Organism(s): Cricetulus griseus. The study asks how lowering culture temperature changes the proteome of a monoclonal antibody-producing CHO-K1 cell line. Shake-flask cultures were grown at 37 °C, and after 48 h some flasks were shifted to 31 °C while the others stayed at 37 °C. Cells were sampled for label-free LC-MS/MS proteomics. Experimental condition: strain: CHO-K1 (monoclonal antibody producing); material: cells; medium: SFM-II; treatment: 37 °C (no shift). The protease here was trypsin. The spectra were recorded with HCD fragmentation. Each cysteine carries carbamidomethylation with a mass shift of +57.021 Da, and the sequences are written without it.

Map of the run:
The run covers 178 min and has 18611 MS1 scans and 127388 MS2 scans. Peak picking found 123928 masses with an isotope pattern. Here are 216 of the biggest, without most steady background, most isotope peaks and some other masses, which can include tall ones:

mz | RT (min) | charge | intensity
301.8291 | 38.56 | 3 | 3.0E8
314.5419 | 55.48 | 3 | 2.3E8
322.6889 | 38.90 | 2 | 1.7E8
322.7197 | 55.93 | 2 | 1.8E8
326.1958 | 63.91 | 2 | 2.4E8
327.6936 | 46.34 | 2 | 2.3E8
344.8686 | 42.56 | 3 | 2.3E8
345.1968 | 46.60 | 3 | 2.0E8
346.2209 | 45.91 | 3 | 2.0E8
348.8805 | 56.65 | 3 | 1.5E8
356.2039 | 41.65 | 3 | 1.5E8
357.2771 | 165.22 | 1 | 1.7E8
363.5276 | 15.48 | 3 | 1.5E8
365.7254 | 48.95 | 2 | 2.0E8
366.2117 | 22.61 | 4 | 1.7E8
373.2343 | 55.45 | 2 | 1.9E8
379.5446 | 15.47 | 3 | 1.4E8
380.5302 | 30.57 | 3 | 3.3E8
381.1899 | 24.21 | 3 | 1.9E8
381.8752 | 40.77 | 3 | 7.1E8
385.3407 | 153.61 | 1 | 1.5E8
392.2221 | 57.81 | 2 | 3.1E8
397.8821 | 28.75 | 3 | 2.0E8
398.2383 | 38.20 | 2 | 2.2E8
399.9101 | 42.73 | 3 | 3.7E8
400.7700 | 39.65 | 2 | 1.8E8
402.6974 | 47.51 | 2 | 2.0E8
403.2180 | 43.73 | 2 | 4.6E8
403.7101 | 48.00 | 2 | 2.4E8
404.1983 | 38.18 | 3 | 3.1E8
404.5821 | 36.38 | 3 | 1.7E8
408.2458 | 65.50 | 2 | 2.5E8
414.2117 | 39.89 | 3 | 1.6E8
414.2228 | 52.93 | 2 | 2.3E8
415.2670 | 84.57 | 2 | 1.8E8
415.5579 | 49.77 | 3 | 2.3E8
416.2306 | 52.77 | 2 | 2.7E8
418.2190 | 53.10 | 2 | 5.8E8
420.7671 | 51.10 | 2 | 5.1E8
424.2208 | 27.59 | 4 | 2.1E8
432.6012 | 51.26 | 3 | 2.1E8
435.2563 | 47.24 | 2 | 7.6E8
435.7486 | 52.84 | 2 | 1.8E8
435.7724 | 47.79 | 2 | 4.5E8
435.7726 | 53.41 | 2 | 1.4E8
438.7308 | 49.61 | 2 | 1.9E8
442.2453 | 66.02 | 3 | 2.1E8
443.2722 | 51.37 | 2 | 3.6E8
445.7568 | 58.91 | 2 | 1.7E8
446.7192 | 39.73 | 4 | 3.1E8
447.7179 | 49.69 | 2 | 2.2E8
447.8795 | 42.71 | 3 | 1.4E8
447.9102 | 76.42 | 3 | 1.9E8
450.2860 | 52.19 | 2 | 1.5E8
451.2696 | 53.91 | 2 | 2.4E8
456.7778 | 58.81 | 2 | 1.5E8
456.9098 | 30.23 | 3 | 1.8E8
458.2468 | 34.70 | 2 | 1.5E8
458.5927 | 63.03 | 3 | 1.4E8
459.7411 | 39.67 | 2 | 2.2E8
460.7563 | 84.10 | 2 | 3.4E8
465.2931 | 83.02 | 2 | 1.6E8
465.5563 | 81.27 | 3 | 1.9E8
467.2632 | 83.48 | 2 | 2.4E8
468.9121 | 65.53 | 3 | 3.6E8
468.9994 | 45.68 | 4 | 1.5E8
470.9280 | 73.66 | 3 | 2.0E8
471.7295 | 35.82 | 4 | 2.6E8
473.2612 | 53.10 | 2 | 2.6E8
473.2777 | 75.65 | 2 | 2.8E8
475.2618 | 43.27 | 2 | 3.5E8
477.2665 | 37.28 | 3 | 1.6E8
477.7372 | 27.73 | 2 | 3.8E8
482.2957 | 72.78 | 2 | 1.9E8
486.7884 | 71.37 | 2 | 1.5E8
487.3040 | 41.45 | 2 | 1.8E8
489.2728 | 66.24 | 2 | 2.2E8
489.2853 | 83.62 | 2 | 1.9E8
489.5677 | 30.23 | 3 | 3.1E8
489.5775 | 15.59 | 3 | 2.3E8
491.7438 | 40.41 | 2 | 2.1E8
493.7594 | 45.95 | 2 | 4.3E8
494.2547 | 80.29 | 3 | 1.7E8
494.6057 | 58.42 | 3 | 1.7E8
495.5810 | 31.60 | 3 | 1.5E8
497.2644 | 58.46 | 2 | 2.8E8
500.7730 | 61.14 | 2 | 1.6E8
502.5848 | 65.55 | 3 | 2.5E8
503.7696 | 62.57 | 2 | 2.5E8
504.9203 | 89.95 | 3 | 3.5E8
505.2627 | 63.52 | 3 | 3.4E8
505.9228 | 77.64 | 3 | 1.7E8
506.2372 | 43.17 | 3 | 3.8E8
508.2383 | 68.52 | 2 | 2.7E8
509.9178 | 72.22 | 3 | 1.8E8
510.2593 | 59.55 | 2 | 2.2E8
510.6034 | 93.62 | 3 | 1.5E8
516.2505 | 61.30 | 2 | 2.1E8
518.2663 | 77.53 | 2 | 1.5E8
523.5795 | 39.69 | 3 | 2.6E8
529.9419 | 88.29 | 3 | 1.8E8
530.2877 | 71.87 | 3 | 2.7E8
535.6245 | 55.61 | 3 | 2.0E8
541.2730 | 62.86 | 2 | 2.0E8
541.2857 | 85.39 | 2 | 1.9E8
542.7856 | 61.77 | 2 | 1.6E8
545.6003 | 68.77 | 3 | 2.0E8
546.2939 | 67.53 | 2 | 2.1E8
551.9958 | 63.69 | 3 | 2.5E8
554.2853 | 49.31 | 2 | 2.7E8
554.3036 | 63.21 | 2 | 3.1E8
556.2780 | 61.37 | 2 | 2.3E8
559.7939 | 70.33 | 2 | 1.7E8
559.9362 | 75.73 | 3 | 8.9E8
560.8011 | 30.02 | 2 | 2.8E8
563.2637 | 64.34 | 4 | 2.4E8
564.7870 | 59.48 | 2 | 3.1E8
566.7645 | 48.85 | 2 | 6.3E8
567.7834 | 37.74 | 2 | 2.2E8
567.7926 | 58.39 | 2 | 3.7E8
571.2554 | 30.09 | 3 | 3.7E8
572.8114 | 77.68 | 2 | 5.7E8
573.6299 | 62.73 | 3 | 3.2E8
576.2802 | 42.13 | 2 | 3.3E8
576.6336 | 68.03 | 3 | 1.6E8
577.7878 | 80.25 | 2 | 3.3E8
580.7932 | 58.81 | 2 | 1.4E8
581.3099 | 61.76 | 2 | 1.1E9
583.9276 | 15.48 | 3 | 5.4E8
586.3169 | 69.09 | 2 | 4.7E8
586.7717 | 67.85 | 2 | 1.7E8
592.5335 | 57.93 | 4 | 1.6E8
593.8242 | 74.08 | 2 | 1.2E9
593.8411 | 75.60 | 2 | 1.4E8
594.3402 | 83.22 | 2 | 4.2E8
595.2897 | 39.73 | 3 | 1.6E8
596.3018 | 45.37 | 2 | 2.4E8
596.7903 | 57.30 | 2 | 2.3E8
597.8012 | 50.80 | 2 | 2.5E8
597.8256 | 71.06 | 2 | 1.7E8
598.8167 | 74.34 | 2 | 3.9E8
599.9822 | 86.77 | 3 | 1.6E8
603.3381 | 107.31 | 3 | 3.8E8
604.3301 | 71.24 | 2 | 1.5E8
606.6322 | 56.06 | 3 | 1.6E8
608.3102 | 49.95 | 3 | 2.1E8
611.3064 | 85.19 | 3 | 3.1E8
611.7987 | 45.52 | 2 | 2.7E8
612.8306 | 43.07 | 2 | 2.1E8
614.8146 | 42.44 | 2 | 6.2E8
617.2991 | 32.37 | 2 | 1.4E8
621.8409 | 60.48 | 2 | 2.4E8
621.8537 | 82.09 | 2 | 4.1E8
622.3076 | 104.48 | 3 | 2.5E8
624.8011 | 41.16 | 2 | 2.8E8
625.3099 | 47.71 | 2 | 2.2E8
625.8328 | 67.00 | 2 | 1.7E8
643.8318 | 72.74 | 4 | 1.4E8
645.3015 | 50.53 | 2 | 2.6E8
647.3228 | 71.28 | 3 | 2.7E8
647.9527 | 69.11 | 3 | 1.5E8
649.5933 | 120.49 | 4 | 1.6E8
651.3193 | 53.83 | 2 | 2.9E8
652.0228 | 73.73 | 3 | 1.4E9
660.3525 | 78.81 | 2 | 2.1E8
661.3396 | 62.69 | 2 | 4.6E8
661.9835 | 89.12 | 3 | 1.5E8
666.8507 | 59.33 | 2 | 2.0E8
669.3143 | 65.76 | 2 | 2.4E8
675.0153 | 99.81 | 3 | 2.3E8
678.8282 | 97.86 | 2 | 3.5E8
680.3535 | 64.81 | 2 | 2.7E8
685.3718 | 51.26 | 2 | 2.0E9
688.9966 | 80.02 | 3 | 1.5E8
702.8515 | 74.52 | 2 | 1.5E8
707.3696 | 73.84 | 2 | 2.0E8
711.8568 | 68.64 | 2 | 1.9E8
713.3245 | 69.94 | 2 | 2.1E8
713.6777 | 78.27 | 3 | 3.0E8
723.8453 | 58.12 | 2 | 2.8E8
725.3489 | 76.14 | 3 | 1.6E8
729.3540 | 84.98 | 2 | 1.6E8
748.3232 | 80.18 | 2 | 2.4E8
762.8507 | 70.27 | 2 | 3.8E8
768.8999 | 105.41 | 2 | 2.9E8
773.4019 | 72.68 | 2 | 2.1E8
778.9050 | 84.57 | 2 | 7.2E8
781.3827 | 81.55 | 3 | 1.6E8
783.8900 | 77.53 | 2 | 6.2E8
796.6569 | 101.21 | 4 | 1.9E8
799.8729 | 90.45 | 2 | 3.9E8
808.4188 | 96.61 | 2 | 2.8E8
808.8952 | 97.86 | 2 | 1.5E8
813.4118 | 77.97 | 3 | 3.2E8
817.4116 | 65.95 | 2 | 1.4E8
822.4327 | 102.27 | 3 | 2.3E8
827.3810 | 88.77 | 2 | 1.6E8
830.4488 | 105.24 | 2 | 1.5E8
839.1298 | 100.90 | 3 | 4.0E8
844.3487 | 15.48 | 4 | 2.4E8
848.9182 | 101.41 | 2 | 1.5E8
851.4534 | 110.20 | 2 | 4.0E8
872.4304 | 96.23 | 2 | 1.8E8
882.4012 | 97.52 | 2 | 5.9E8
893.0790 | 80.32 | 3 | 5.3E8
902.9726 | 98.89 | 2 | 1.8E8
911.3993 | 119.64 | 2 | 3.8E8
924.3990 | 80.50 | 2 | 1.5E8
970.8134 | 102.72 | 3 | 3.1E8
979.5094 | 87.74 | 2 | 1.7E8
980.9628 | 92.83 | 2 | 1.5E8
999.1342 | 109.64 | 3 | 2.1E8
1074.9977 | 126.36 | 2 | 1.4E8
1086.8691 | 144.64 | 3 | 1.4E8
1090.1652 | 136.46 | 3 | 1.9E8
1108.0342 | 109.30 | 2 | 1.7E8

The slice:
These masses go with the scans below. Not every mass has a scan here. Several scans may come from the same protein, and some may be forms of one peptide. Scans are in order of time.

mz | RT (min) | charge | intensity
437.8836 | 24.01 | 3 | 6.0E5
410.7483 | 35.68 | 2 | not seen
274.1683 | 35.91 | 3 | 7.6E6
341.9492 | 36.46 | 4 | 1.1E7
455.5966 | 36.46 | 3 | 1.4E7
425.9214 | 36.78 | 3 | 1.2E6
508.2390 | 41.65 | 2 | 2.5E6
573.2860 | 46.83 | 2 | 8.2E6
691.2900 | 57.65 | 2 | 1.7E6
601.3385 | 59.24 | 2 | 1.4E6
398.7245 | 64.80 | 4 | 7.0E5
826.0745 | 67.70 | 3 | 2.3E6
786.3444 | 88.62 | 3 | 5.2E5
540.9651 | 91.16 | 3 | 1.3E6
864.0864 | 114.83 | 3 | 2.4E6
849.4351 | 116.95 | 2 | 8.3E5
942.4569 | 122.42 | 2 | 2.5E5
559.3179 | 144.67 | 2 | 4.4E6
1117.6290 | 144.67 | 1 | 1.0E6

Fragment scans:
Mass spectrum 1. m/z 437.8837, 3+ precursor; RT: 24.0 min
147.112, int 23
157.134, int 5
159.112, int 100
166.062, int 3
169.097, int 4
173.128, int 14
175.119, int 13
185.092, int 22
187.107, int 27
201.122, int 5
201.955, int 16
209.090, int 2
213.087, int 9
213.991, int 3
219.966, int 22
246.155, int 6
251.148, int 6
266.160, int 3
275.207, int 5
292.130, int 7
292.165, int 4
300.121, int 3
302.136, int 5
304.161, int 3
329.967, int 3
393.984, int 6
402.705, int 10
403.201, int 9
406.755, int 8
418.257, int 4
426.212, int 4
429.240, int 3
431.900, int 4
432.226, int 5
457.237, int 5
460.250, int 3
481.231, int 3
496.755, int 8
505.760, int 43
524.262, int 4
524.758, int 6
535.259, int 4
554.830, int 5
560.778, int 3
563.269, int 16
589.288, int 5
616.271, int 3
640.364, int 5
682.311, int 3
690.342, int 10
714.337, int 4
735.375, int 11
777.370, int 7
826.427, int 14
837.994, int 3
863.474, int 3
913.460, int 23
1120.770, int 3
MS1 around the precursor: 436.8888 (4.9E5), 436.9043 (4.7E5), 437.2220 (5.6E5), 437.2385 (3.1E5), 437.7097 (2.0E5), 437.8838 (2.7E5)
Putative peptide: SVDPSGETTYKK
Conf.: 0.99
Source protein: 26S proteasome non-ATPase regulatory subunit 4 (H671_1g1430, A0A2Z6LPQ5)
Assigned peaks: 147.112 = y1; 159.112 = a2; 169.097 = b2-H2O; 185.092 = PS internal; 187.107 = b2; 213.087 = DP internal; 275.207 = y2; 292.165 = YK internal; 302.136 = b3; 457.237 = y8²⁺; 496.755 = y9-H2O²⁺; 505.760 = y9²⁺; 563.269 = y10²⁺; 640.364 = y5; 826.427 = y7; 913.460 = y8

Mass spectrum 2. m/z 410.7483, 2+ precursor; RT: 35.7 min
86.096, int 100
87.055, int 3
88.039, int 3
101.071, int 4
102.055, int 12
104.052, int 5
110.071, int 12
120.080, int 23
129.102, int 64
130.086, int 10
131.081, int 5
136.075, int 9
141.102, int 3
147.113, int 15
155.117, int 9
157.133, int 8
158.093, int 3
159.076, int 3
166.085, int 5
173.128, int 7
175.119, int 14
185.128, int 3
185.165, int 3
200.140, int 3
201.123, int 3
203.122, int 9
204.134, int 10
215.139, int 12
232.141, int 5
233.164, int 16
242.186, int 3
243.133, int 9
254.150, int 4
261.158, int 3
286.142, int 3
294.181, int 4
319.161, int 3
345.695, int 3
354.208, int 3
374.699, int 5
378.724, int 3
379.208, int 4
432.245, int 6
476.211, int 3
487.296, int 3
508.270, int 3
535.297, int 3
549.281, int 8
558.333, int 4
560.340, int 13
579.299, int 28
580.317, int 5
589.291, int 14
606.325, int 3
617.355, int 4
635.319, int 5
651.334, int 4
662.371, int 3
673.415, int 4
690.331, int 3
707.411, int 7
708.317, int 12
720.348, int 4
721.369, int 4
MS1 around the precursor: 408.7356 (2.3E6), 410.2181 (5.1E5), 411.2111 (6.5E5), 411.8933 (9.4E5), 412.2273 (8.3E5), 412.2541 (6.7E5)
Putative peptide: FIKIDGK
Conf.: 0.99
Source protein: Small ribosomal subunit protein eS4 (RPS4, P47961)
Assigned peaks: 86.096 = immonium L/I; 88.039 = immonium D; 120.080 = immonium F; 129.102 = y1-H2O; 130.086 = y1-NH3; 147.113 = y1; 204.134 = y2; 233.164 = a2; 261.158 = b2; 319.161 = y3; 432.245 = y4; 560.340 = y5

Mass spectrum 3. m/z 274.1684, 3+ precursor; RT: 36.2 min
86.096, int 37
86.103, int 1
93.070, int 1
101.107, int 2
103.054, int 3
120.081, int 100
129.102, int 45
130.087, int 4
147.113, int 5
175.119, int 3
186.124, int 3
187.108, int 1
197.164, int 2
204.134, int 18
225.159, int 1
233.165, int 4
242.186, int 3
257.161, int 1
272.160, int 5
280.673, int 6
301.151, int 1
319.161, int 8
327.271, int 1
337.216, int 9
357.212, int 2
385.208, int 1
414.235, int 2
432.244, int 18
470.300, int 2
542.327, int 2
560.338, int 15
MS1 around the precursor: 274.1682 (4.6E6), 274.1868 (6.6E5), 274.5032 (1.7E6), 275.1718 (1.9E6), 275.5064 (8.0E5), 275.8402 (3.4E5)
Same neutral mass as scan 2, in a different charge state. The peaks in common include scan 2's y1, y2, y3, y4 and y5.
Putative peptide: FIKIDGK
Conf.: 0.99
Source protein: Small ribosomal subunit protein eS4 (RPS4, P47961)
Assigned peaks: 86.096 = immonium L/I; 101.107 = immonium K; 120.081 = immonium F; 129.102 = y1-H2O; 130.087 = y1-NH3; 147.113 = y1; 186.124 = b3-H2O²⁺; 187.108 = y2-NH3; 204.134 = y2; 233.165 = a2; 242.186 = IK internal; 272.160 = y5-NH3²⁺; 280.673 = y5²⁺; 301.151 = y3-H2O; 319.161 = y3; 337.216 = y6²⁺; 357.212 = KID internal; 414.235 = y4-H2O; 432.244 = y4; 470.300 = IKID internal; 542.327 = y5-H2O; 560.338 = y5

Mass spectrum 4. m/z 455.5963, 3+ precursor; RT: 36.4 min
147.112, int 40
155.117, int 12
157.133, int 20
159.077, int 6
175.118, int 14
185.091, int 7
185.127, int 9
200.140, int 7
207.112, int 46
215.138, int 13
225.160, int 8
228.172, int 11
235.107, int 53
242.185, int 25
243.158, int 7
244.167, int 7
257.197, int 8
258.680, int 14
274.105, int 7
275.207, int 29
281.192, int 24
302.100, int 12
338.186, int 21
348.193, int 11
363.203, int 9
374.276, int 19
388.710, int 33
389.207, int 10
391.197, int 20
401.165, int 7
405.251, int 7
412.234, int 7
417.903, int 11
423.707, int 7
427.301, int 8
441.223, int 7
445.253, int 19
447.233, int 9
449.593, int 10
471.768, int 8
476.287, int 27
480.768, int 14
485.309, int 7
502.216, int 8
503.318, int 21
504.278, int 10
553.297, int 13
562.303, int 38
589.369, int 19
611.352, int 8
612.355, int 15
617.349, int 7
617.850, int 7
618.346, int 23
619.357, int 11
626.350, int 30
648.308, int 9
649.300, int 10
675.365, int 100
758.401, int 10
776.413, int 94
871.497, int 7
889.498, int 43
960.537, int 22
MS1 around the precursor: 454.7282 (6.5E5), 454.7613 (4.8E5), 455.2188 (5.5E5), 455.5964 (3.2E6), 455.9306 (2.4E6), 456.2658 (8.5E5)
Putative peptide: LKYALTGDEVKK
Conf.: 0.50
Could also be: IKYALTGDEVKK - 0.50
Source protein: Small ribosomal subunit protein eS4 (RPS4, P47961)
Assigned peaks, assuming the first: 147.112 = y1; 157.133 = AL-CO internal; 159.077 = TG internal; 185.127 = AL internal; 207.112 = YA-CO internal; 215.138 = LT internal; 225.160 = b2-NH3; 228.172 = VK internal; 235.107 = YA internal; 242.185 = b2; 243.158 = y4-H2O²⁺; 257.197 = y2-H2O; 274.105 = TGD internal; 275.207 = y2; 302.100 = GDE internal; 338.186 = y6²⁺; 348.193 = YAL internal; 363.203 = KYA internal; 374.276 = y3; 388.710 = y7²⁺; 401.165 = GDEV internal; 405.251 = b3; 417.903 = y11³⁺; 445.253 = y8²⁺; 449.593 = prec-H2O³⁺; 471.768 = y9-H2O²⁺; 476.287 = b4; 480.768 = y9²⁺; 485.309 = y4-H2O; 503.318 = y4; 553.297 = y10-H2O²⁺; 562.303 = y10²⁺; 589.369 = b5; 617.349 = y11-H2O²⁺; 617.850 = y11-H2O²⁺ 13C; 618.346 = y5; 626.350 = y11²⁺; 675.365 = y6; 758.401 = y7-H2O; 776.413 = y7; 889.498 = y8; 960.537 = y9

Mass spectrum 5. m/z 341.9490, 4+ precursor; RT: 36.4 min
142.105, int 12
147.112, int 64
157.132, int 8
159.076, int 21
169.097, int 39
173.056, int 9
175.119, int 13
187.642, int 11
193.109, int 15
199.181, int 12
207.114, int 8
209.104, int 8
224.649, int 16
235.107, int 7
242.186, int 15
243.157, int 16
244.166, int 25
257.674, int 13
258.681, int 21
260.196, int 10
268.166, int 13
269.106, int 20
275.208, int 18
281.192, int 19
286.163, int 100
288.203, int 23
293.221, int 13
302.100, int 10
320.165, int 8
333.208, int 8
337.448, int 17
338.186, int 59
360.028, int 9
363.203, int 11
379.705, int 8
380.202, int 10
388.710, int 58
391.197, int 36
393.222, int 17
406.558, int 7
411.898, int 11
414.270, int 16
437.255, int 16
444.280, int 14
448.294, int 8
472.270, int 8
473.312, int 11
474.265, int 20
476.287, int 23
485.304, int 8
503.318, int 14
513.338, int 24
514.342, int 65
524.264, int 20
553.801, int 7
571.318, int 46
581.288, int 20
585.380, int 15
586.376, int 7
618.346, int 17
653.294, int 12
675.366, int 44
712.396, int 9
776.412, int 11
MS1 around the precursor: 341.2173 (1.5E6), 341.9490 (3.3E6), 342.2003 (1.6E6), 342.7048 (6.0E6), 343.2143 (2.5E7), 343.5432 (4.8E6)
Putative peptide: LKYALTGDEVKK
Conf.: 0.50
Could also be: IKYALTGDEVKK - 0.50
Source protein: Small ribosomal subunit protein eS4 (RPS4, P47961)
Assigned peaks, assuming the first: 147.112 = y1; 187.642 = y3²⁺; 242.186 = b2; 243.157 = y4-H2O²⁺; 275.208 = y2; 302.100 = GDE internal; 337.448 = prec-H2O⁴⁺; 338.186 = y6²⁺; 363.203 = KYA internal; 379.705 = y7-H2O²⁺; 380.202 = y7-NH3²⁺; 388.710 = y7²⁺; 448.294 = a4; 476.287 = b4; 485.304 = y4-H2O; 503.318 = y4; 618.346 = y5; 675.366 = y6; 776.412 = y7

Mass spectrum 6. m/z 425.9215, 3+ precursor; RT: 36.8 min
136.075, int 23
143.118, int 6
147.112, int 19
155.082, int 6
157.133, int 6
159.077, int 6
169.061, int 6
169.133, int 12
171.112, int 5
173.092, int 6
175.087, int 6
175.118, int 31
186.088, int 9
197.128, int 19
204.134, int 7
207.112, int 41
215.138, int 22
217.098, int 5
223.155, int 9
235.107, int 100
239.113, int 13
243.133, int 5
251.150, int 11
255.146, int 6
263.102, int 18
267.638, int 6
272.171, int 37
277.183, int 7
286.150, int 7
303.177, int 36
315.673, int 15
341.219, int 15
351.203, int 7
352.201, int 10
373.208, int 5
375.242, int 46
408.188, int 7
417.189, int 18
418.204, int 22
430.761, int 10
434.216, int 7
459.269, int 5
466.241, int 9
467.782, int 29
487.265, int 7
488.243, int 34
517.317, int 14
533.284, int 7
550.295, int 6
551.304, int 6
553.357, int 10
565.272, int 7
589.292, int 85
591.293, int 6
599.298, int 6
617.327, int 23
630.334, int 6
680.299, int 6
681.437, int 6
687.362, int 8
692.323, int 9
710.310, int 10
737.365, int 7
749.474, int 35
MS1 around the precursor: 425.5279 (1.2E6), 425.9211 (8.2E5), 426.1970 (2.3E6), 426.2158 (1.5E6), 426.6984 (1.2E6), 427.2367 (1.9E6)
Putative peptide: ELVGQPVHLKR
Conf.: 0.99
Source protein: Calpain-1 catalytic subunit (I79_024883, G3ILW1)
Assigned peaks: 175.118 = y1; 215.138 = a2; 243.133 = b2; 277.183 = y4²⁺; 375.242 = y6²⁺; 430.761 = y7-NH3²⁺; 459.269 = y8-NH3²⁺; 467.782 = y8²⁺; 517.317 = y9²⁺; 553.357 = y4; 749.474 = y6

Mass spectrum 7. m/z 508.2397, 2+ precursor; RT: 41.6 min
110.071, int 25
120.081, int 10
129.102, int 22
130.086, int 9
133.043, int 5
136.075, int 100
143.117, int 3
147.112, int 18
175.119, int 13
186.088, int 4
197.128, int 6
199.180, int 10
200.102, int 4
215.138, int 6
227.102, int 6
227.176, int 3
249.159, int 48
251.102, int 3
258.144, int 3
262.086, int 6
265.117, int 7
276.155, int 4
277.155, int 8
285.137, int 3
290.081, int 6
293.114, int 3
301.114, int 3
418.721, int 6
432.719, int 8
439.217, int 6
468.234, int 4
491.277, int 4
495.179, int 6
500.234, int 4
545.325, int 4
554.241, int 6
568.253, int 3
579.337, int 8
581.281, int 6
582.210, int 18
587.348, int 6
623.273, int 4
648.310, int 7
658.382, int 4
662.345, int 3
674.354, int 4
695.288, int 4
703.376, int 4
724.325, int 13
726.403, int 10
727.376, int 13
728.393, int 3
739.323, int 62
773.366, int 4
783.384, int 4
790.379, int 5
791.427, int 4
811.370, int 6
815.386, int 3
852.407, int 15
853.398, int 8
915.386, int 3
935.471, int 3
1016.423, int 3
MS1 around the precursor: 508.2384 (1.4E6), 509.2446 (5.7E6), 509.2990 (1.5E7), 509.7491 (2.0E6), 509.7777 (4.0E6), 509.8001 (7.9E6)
Putative peptide: YLGQDYEK
Conf.: 0.99
Source protein: Calpain-1 catalytic subunit (I79_024883, G3ILW1)
Assigned peaks: 129.102 = y1-H2O; 130.086 = y1-NH3; 136.075 = immonium Y; 147.112 = y1; 186.088 = GQ internal; 249.159 = a2; 258.144 = y2-H2O; 265.117 = YE-CO internal; 276.155 = y2; 277.155 = b2; 293.114 = YE internal; 301.114 = GQD internal; 439.217 = y3; 554.241 = y4; 739.323 = y6; 852.407 = y7

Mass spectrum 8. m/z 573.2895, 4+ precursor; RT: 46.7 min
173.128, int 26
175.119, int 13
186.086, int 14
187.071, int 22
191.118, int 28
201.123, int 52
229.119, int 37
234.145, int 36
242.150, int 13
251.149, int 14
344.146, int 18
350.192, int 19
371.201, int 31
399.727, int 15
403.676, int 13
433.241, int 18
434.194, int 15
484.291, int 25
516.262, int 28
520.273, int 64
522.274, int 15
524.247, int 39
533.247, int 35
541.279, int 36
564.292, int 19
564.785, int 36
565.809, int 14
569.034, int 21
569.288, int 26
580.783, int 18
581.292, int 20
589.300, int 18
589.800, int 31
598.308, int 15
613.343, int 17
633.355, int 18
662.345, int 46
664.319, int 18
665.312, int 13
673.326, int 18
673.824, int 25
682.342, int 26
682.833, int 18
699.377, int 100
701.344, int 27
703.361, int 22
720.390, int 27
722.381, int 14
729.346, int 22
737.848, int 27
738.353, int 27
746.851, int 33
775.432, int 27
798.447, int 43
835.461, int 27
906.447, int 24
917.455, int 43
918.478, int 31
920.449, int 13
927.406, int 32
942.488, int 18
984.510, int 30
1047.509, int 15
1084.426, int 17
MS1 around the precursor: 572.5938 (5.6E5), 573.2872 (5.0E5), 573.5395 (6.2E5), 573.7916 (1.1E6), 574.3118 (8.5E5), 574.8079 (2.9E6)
Putative peptide: EDKEQHGLQLQGEVSQLHSK
Conf.: 0.90
Source protein: Early endosome antigen 1 (LOC100758601, A0A8C2LK40)
Assigned peaks: 234.145 = y2; 350.192 = y6²⁺; 371.201 = y3; 399.727 = y7²⁺; 403.676 = b7-H2O²⁺; 484.291 = y4; 524.247 = b9-H2O²⁺; 533.247 = b9²⁺; 569.034 = prec-NH3⁴⁺; 569.288 = prec-NH3⁴⁺ 13C; 580.783 = b10-H2O²⁺; 581.292 = b10-NH3²⁺; 589.800 = b10²⁺; 673.326 = b12-H2O²⁺; 673.824 = b12-NH3²⁺; 682.342 = b12²⁺; 699.377 = y6; 737.848 = b13-H2O²⁺; 738.353 = b13-NH3²⁺; 746.851 = b13²⁺; 798.447 = y7; 984.510 = y9

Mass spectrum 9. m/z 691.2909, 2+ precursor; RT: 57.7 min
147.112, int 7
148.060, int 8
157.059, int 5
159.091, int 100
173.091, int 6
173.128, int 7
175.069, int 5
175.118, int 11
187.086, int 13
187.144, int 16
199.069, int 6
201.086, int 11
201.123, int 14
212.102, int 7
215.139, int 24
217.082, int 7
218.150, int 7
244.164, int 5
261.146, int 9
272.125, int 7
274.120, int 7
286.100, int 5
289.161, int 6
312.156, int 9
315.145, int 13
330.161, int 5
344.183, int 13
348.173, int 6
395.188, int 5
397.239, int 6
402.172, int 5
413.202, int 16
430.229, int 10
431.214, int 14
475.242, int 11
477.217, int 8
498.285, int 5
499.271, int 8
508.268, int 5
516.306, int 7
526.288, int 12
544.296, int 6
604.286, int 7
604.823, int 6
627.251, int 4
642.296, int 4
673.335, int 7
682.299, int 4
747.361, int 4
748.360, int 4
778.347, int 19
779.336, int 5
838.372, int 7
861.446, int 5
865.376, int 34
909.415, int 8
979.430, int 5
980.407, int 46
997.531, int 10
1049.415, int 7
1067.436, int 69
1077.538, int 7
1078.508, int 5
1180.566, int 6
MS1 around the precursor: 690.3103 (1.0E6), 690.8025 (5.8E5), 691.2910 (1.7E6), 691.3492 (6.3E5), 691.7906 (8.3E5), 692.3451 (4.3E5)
Putative peptide: GAWSDSSSEWNR
Conf.: 0.99
Source protein: Calpain-1 catalytic subunit (I79_024883, G3ILW1)
Assigned peaks: 157.059 = SS-H2O internal; 159.091 = immonium W; 175.069 = SS internal; 175.118 = y1; 199.069 = SE-H2O internal; 217.082 = SE internal; 274.120 = WS internal; 289.161 = y2; 315.145 = b3; 402.172 = b4; 475.242 = y3; 604.286 = y4; 778.347 = y6; 865.376 = y7; 980.407 = y8; 1049.415 = y9-H2O; 1067.436 = y9

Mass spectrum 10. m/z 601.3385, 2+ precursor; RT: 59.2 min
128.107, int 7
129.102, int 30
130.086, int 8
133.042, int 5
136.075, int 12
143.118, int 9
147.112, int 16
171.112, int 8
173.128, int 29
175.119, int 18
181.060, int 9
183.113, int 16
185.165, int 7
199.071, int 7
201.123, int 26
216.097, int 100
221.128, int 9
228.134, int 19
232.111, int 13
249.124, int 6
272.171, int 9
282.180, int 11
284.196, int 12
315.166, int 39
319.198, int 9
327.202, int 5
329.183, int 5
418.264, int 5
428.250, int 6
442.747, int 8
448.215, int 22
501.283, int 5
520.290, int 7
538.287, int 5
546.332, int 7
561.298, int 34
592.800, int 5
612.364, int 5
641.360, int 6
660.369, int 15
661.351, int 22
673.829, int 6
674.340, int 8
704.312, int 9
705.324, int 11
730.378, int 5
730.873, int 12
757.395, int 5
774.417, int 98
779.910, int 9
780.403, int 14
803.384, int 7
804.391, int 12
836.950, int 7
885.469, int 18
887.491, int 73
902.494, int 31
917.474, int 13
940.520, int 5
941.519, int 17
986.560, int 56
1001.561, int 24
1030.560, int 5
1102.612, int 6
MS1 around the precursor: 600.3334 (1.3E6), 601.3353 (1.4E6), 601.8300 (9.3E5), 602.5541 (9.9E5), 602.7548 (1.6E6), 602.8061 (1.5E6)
Putative peptide: VTVQLDQVTAK
Conf.: 0.99
Source protein: Early endosome antigen 1 (LOC100758601, A0A8C2LK40)
Assigned peaks: 129.102 = y1-H2O; 130.086 = y1-NH3; 147.112 = y1; 173.128 = a2; 183.113 = b2-H2O; 201.123 = b2; 282.180 = b3-H2O; 319.198 = y3; 329.183 = TVQ internal; 418.264 = y4; 428.250 = b4; 442.747 = y8-H2O²⁺; 501.283 = y9²⁺; 546.332 = y5; 661.351 = y6; 885.469 = y8-NH3; 902.494 = y8; 1001.561 = y9; 1102.612 = y10

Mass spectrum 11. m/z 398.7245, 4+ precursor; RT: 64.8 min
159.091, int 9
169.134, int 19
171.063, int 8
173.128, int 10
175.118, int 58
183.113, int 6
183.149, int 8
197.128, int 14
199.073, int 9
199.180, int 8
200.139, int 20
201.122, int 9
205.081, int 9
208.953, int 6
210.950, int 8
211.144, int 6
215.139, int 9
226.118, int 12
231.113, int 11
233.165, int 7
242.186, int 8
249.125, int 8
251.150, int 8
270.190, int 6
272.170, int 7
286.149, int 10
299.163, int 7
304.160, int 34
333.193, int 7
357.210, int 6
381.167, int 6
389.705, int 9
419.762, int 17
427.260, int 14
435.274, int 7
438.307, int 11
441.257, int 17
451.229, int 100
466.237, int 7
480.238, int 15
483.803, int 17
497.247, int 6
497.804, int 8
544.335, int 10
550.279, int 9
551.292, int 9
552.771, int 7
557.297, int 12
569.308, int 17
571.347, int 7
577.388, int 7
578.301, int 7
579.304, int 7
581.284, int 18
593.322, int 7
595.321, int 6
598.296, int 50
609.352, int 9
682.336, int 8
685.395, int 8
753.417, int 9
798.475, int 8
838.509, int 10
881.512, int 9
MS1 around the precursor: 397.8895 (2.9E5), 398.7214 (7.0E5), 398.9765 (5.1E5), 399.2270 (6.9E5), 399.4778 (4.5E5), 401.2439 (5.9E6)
Putative peptide: LKDAEKPVLFFER
Conf.: 0.99
Source protein: Deoxycytidine kinase (Dck, G3I4C0)
Assigned peaks: 169.134 = PV-CO internal; 175.118 = y1; 197.128 = PV internal; 226.118 = y3²⁺; 242.186 = b2; 286.149 = y2-H2O; 304.160 = y2; 357.210 = b3; 438.307 = KPVL internal; 441.257 = b8²⁺; 451.229 = y3; 497.804 = b9²⁺; 557.297 = b5; 598.296 = y4; 685.395 = b6; 881.512 = b8

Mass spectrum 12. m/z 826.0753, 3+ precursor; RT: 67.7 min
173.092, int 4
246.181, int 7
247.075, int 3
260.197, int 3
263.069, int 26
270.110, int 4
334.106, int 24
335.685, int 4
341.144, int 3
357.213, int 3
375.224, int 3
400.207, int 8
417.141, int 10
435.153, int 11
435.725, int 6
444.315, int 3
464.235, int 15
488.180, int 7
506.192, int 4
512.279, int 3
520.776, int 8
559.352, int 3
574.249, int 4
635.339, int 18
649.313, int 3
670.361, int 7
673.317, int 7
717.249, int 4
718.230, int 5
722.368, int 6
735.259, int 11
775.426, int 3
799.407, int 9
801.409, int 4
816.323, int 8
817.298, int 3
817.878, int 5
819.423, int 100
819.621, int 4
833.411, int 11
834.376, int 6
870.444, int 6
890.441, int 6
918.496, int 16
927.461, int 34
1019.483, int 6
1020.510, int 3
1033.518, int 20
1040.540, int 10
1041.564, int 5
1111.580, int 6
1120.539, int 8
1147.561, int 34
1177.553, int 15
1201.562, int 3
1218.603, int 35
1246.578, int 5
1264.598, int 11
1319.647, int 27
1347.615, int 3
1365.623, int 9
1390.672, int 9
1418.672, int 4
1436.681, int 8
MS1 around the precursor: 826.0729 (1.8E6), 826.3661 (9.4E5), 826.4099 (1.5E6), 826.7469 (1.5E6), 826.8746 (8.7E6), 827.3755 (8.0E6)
Putative peptide: RAAAASAAEAGIATSGTEDTDDALLK
Conf.: 0.99
Source protein: a variant or close relative of 26S proteasome non-ATPase regulatory subunit 4 (H671_1g1430, A0A2Z6LPQ5)
Assigned peaks: 260.197 = y2; 335.685 = b8²⁺; 400.207 = b9²⁺; 435.725 = b10²⁺; 444.315 = y4; 464.235 = b11²⁺; 520.776 = b12²⁺; 559.352 = y5; 670.361 = b8; 775.426 = y7; 799.407 = b9; 870.444 = b10; 890.441 = y8; 927.461 = b11; 1019.483 = y9; 1040.540 = b12; 1111.580 = b13; 1120.539 = y10; 1177.553 = y11; 1246.578 = y12-H2O; 1264.598 = y12; 1347.615 = y13-H2O; 1365.623 = y13; 1418.672 = y14-H2O; 1436.681 = y14
Further peaks fit a co-eluting peptide: M[Oxidation]DATANDVPSPYEVK (2+, m/z 826.87): 246.181 = y2; 263.069 = b2; 334.106 = b3; 375.224 = y3; 435.153 = b4; 506.192 = b5; 635.339 = y5; 722.368 = y6; 735.259 = b7; 819.423 = y7; 918.496 = y8; 1033.518 = y9; 1147.561 = y10; 1218.603 = y11; 1319.647 = y12

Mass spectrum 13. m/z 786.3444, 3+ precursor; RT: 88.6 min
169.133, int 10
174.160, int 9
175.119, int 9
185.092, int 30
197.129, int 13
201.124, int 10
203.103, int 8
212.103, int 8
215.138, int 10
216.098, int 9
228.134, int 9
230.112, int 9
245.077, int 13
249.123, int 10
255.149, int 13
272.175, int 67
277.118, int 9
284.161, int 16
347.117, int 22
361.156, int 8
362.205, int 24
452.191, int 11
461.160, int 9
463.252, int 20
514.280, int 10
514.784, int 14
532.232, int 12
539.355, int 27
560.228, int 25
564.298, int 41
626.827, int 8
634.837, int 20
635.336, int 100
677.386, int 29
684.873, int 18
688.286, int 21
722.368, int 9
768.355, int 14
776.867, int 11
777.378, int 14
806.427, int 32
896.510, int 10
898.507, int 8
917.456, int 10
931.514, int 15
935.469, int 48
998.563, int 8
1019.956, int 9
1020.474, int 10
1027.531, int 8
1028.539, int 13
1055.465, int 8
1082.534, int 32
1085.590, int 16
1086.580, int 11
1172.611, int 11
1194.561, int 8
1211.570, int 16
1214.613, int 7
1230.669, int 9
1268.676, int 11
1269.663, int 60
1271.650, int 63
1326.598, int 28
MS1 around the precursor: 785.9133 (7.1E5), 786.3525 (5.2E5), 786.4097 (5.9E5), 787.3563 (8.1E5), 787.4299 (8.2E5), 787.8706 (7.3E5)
Putative peptide: WCNVQNTQDEFEELTTSQK
Conf.: 0.99
Source protein: Deoxycytidine kinase (Dck, G3I4C0)
Assigned peaks: 347.117 = b2; 362.205 = y3; 461.160 = b3; 463.252 = y4; 532.232 = a4; 560.228 = b4; 564.298 = y5; 677.386 = y6; 688.286 = b5; 806.427 = y7; 917.456 = y8-H2O; 935.469 = y8; 1082.534 = y9; 1194.561 = y10-NH3; 1211.570 = y10; 1326.598 = y11

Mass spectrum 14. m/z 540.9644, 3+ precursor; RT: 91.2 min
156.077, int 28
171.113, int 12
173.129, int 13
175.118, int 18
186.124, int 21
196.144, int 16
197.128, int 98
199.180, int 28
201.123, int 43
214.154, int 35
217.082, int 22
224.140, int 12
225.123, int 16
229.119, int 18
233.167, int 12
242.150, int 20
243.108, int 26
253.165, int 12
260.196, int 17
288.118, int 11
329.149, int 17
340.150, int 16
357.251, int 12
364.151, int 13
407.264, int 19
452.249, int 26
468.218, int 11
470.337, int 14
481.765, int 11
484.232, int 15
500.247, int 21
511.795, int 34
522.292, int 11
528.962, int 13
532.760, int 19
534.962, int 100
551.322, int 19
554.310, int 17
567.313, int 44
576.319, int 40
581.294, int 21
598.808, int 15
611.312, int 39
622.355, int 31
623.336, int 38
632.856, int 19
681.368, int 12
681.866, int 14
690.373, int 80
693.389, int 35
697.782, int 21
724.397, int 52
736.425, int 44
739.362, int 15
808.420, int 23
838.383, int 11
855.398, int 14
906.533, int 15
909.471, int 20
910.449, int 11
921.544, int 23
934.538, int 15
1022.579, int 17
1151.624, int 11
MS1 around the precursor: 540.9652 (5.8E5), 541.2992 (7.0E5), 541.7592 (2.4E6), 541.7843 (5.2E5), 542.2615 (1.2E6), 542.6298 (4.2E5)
Putative peptide: QIDLETGKITDFIK
Conf.: 0.99
Source protein: Small ribosomal subunit protein eS4 (RPS4, P47961)
Assigned peaks: 186.124 = GK internal; 201.123 = ID-CO internal; 214.154 = a2; 217.082 = TD internal; 224.140 = b2-H2O; 225.123 = b2-NH3; 229.119 = ID internal; 242.150 = b2; 260.196 = y2; 288.118 = ETG internal; 340.150 = b3-NH3; 364.151 = TDF internal; 407.264 = y3; 452.249 = b4-H2O; 511.795 = y9²⁺; 522.292 = y4; 534.962 = prec-H2O³⁺; 567.313 = y10-H2O²⁺; 576.319 = y10²⁺; 581.294 = b5-H2O; 598.808 = b11-H2O²⁺; 623.336 = y5; 632.856 = y11²⁺; 681.368 = y12-H2O²⁺; 681.866 = y12-NH3²⁺; 690.373 = y12²⁺; 736.425 = y6; 739.362 = b7-H2O; 921.544 = y8; 1022.579 = y9; 1151.624 = y10

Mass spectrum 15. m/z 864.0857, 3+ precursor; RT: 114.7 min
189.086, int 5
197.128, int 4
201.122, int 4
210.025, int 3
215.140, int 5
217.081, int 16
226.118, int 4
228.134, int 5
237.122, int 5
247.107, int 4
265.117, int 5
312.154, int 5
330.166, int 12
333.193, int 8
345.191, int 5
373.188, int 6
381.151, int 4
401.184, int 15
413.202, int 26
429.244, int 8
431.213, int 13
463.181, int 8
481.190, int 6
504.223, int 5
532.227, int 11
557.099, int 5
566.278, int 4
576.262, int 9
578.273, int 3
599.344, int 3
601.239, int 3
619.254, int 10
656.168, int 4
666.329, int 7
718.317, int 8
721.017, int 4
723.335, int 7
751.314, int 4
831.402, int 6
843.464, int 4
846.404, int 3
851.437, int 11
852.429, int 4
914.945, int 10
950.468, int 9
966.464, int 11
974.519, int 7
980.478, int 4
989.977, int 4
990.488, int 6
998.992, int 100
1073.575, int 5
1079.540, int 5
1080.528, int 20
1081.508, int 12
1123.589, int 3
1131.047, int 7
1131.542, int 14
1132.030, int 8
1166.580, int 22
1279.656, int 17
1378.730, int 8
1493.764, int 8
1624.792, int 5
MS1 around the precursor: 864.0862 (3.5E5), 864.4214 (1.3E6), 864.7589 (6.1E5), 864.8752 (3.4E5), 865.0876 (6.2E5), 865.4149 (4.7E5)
Putative peptide: TDITYPAGFMDVISIDKTGENFR
Conf.: 0.99
Source protein: Small ribosomal subunit protein eS4 (RPS4, P47961)
Assigned peaks: 189.086 = a2; 197.128 = IT-H2O internal; 201.122 = IS internal; 215.140 = IT internal; 217.081 = b2; 226.118 = PAG internal; 237.122 = TY-CO internal; 247.107 = TY-H2O internal; 265.117 = TY internal; 312.154 = b3-H2O; 330.166 = b3; 373.188 = PAGF internal; 413.202 = b4-H2O; 431.213 = b4; 504.223 = PAGFM internal; 576.262 = b5-H2O; 619.254 = PAGFMD internal; 723.335 = y6; 851.437 = y7; 914.945 = y16²⁺; 950.468 = y17²⁺; 966.464 = b9; 989.977 = y18-H2O²⁺; 990.488 = y18-NH3²⁺; 998.992 = y18²⁺; 1079.540 = y9; 1080.528 = y19²⁺; 1131.047 = y20²⁺; 1131.542 = y20²⁺ 13C; 1166.580 = y10; 1279.656 = y11; 1378.730 = y12; 1493.764 = y13; 1624.792 = b15

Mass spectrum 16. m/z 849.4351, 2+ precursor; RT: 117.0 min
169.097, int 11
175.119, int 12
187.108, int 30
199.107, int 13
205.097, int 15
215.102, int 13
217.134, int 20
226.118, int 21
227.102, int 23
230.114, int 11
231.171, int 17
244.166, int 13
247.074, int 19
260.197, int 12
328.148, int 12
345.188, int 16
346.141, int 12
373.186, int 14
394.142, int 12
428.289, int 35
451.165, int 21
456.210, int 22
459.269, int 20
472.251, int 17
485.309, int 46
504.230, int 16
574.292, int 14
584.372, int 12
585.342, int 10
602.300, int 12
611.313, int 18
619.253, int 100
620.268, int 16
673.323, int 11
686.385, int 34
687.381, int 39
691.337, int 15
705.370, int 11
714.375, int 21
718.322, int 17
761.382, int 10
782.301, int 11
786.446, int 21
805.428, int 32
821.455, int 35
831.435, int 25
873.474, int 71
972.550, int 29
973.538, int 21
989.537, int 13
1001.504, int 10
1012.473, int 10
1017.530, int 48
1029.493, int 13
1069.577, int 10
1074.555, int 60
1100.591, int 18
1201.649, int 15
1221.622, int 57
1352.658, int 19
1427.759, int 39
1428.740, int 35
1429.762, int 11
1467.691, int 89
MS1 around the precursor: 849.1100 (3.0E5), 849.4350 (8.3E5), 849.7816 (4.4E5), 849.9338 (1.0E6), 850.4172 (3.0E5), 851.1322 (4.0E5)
Putative peptide: VRTDITYPAGFMDVI
Conf.: 0.99
Source protein: Small ribosomal subunit protein eS4 (RPS4, P47961)
Assigned peaks: 226.118 = PAG internal; 231.171 = y2; 346.141 = MDV internal; 373.186 = PAGF internal; 394.142 = FMD internal; 451.165 = GFMD internal; 472.251 = b4; 585.342 = b5; 602.300 = b11-H2O²⁺; 611.313 = b11²⁺; 619.253 = PAGFMD internal; 686.385 = b6; 831.435 = b7-H2O; 989.537 = a9; 1012.473 = y9; 1017.530 = b9; 1074.555 = b10; 1221.622 = b11; 1352.658 = b12; 1467.691 = b13

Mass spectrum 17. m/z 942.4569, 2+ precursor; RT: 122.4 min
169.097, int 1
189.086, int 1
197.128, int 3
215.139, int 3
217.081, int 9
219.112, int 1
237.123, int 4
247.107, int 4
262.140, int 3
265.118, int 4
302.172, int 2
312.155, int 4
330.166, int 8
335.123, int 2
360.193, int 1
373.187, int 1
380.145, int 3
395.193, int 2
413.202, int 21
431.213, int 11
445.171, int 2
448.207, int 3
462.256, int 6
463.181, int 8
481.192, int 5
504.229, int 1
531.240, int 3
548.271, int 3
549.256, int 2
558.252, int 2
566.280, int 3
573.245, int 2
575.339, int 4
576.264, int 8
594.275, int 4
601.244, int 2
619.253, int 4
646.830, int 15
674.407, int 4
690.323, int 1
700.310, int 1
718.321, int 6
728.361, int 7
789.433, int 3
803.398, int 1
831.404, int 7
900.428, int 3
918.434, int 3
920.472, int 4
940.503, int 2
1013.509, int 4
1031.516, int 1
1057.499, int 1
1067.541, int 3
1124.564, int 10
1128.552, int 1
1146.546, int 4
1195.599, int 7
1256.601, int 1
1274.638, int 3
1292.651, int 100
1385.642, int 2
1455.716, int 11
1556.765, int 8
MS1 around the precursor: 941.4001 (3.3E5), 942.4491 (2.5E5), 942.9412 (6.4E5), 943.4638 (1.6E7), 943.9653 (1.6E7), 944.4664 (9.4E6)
Putative peptide: unidentified

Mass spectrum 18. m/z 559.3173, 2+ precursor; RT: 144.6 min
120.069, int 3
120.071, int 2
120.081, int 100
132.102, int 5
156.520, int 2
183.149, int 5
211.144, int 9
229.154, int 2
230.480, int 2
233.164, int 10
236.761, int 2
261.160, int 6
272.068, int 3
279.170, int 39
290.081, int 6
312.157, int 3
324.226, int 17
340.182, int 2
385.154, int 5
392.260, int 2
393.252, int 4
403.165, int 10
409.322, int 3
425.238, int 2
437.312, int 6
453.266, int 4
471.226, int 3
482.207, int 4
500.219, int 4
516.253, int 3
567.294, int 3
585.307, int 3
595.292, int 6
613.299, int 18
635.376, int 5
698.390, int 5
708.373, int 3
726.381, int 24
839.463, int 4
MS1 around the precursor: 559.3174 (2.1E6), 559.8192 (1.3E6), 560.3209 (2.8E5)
Putative peptide: ECLPLIIFL
Conf.: 0.99
Source protein: Small ribosomal subunit protein eS4 (RPS4, P47961)
Assigned peaks: 120.081 = immonium F; 132.102 = y1; 183.149 = LP-CO internal; 211.144 = LP internal; 261.160 = y2-H2O; 272.068 = b2-H2O; 279.170 = y2; 290.081 = b2; 324.226 = LPL internal; 385.154 = b3-H2O; 392.260 = y3; 403.165 = b3; 437.312 = LPLI internal; 482.207 = b4-H2O; 500.219 = b4; 585.307 = a5; 595.292 = b5-H2O; 613.299 = b5; 698.390 = a6; 708.373 = b6-H2O; 726.381 = b6; 839.463 = b7

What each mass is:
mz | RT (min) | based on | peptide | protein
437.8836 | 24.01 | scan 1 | SVDPSGETTYKK | 26S proteasome non-ATPase regulatory subunit 4 (A0A2Z6LPQ5)
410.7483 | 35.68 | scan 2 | FIKIDGK | RPS4
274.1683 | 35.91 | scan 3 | FIKIDGK | RPS4
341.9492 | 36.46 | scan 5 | LKYALTGDEVKK (I or L uncertain) | RPS4
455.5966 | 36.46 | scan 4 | LKYALTGDEVKK (I or L uncertain) | RPS4
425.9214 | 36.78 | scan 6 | ELVGQPVHLKR | Calpain-1 catalytic subunit (G3ILW1)
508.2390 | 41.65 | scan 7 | YLGQDYEK | Calpain-1 catalytic subunit (G3ILW1)
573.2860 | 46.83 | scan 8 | EDKEQHGLQLQGEVSQLHSK | Early endosome antigen 1 (A0A8C2LK40)
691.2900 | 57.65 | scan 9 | GAWSDSSSEWNR | Calpain-1 catalytic subunit (G3ILW1)
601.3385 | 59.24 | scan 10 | VTVQLDQVTAK | Early endosome antigen 1 (A0A8C2LK40)
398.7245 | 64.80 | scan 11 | LKDAEKPVLFFER | Dck
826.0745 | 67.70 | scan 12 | RAAAASAAEAGIATSGTEDTDDALLK | a variant or close relative of 26S proteasome non-ATPase regulatory subunit 4 (A0A2Z6LPQ5)
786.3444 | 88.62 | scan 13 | WCNVQNTQDEFEELTTSQK | Dck
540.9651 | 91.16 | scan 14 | QIDLETGKITDFIK | RPS4
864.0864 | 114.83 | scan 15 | TDITYPAGFMDVISIDKTGENFR | RPS4
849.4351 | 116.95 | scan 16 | VRTDITYPAGFMDVI | RPS4
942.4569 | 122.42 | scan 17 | unknown | -
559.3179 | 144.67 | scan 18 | ECLPLIIFL | RPS4
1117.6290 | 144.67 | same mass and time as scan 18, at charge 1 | ECLPLIIFL | RPS4

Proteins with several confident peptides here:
- Scans 1 and 12: 2 peptides of 26S proteasome non-ATPase regulatory subunit 4 (H671_1g1430, A0A2Z6LPQ5) or of its close relatives.
- Scans 2, 3, 4, 5, 14, 15, 16 and 18: 6 peptides of Small ribosomal subunit protein eS4 (RPS4, P47961). These scans cover residues 40-48, 52-63, 69-100 and 161-174 of its 263 residues.
- Scans 6, 7 and 9: 3 peptides of Calpain-1 catalytic subunit (I79_024883, G3ILW1). These scans cover residues 37-44, 305-316 and 451-461 of its 740 residues.
- Scans 8 and 10: 2 peptides of Early endosome antigen 1 (LOC100758601, A0A8C2LK40). These scans cover residues 403-422 and 686-696 of its 1411 residues.
- Scans 11 and 13: 2 peptides of Deoxycytidine kinase (Dck, G3I4C0). These scans cover residues 58-76 and 116-128 of its 260 residues.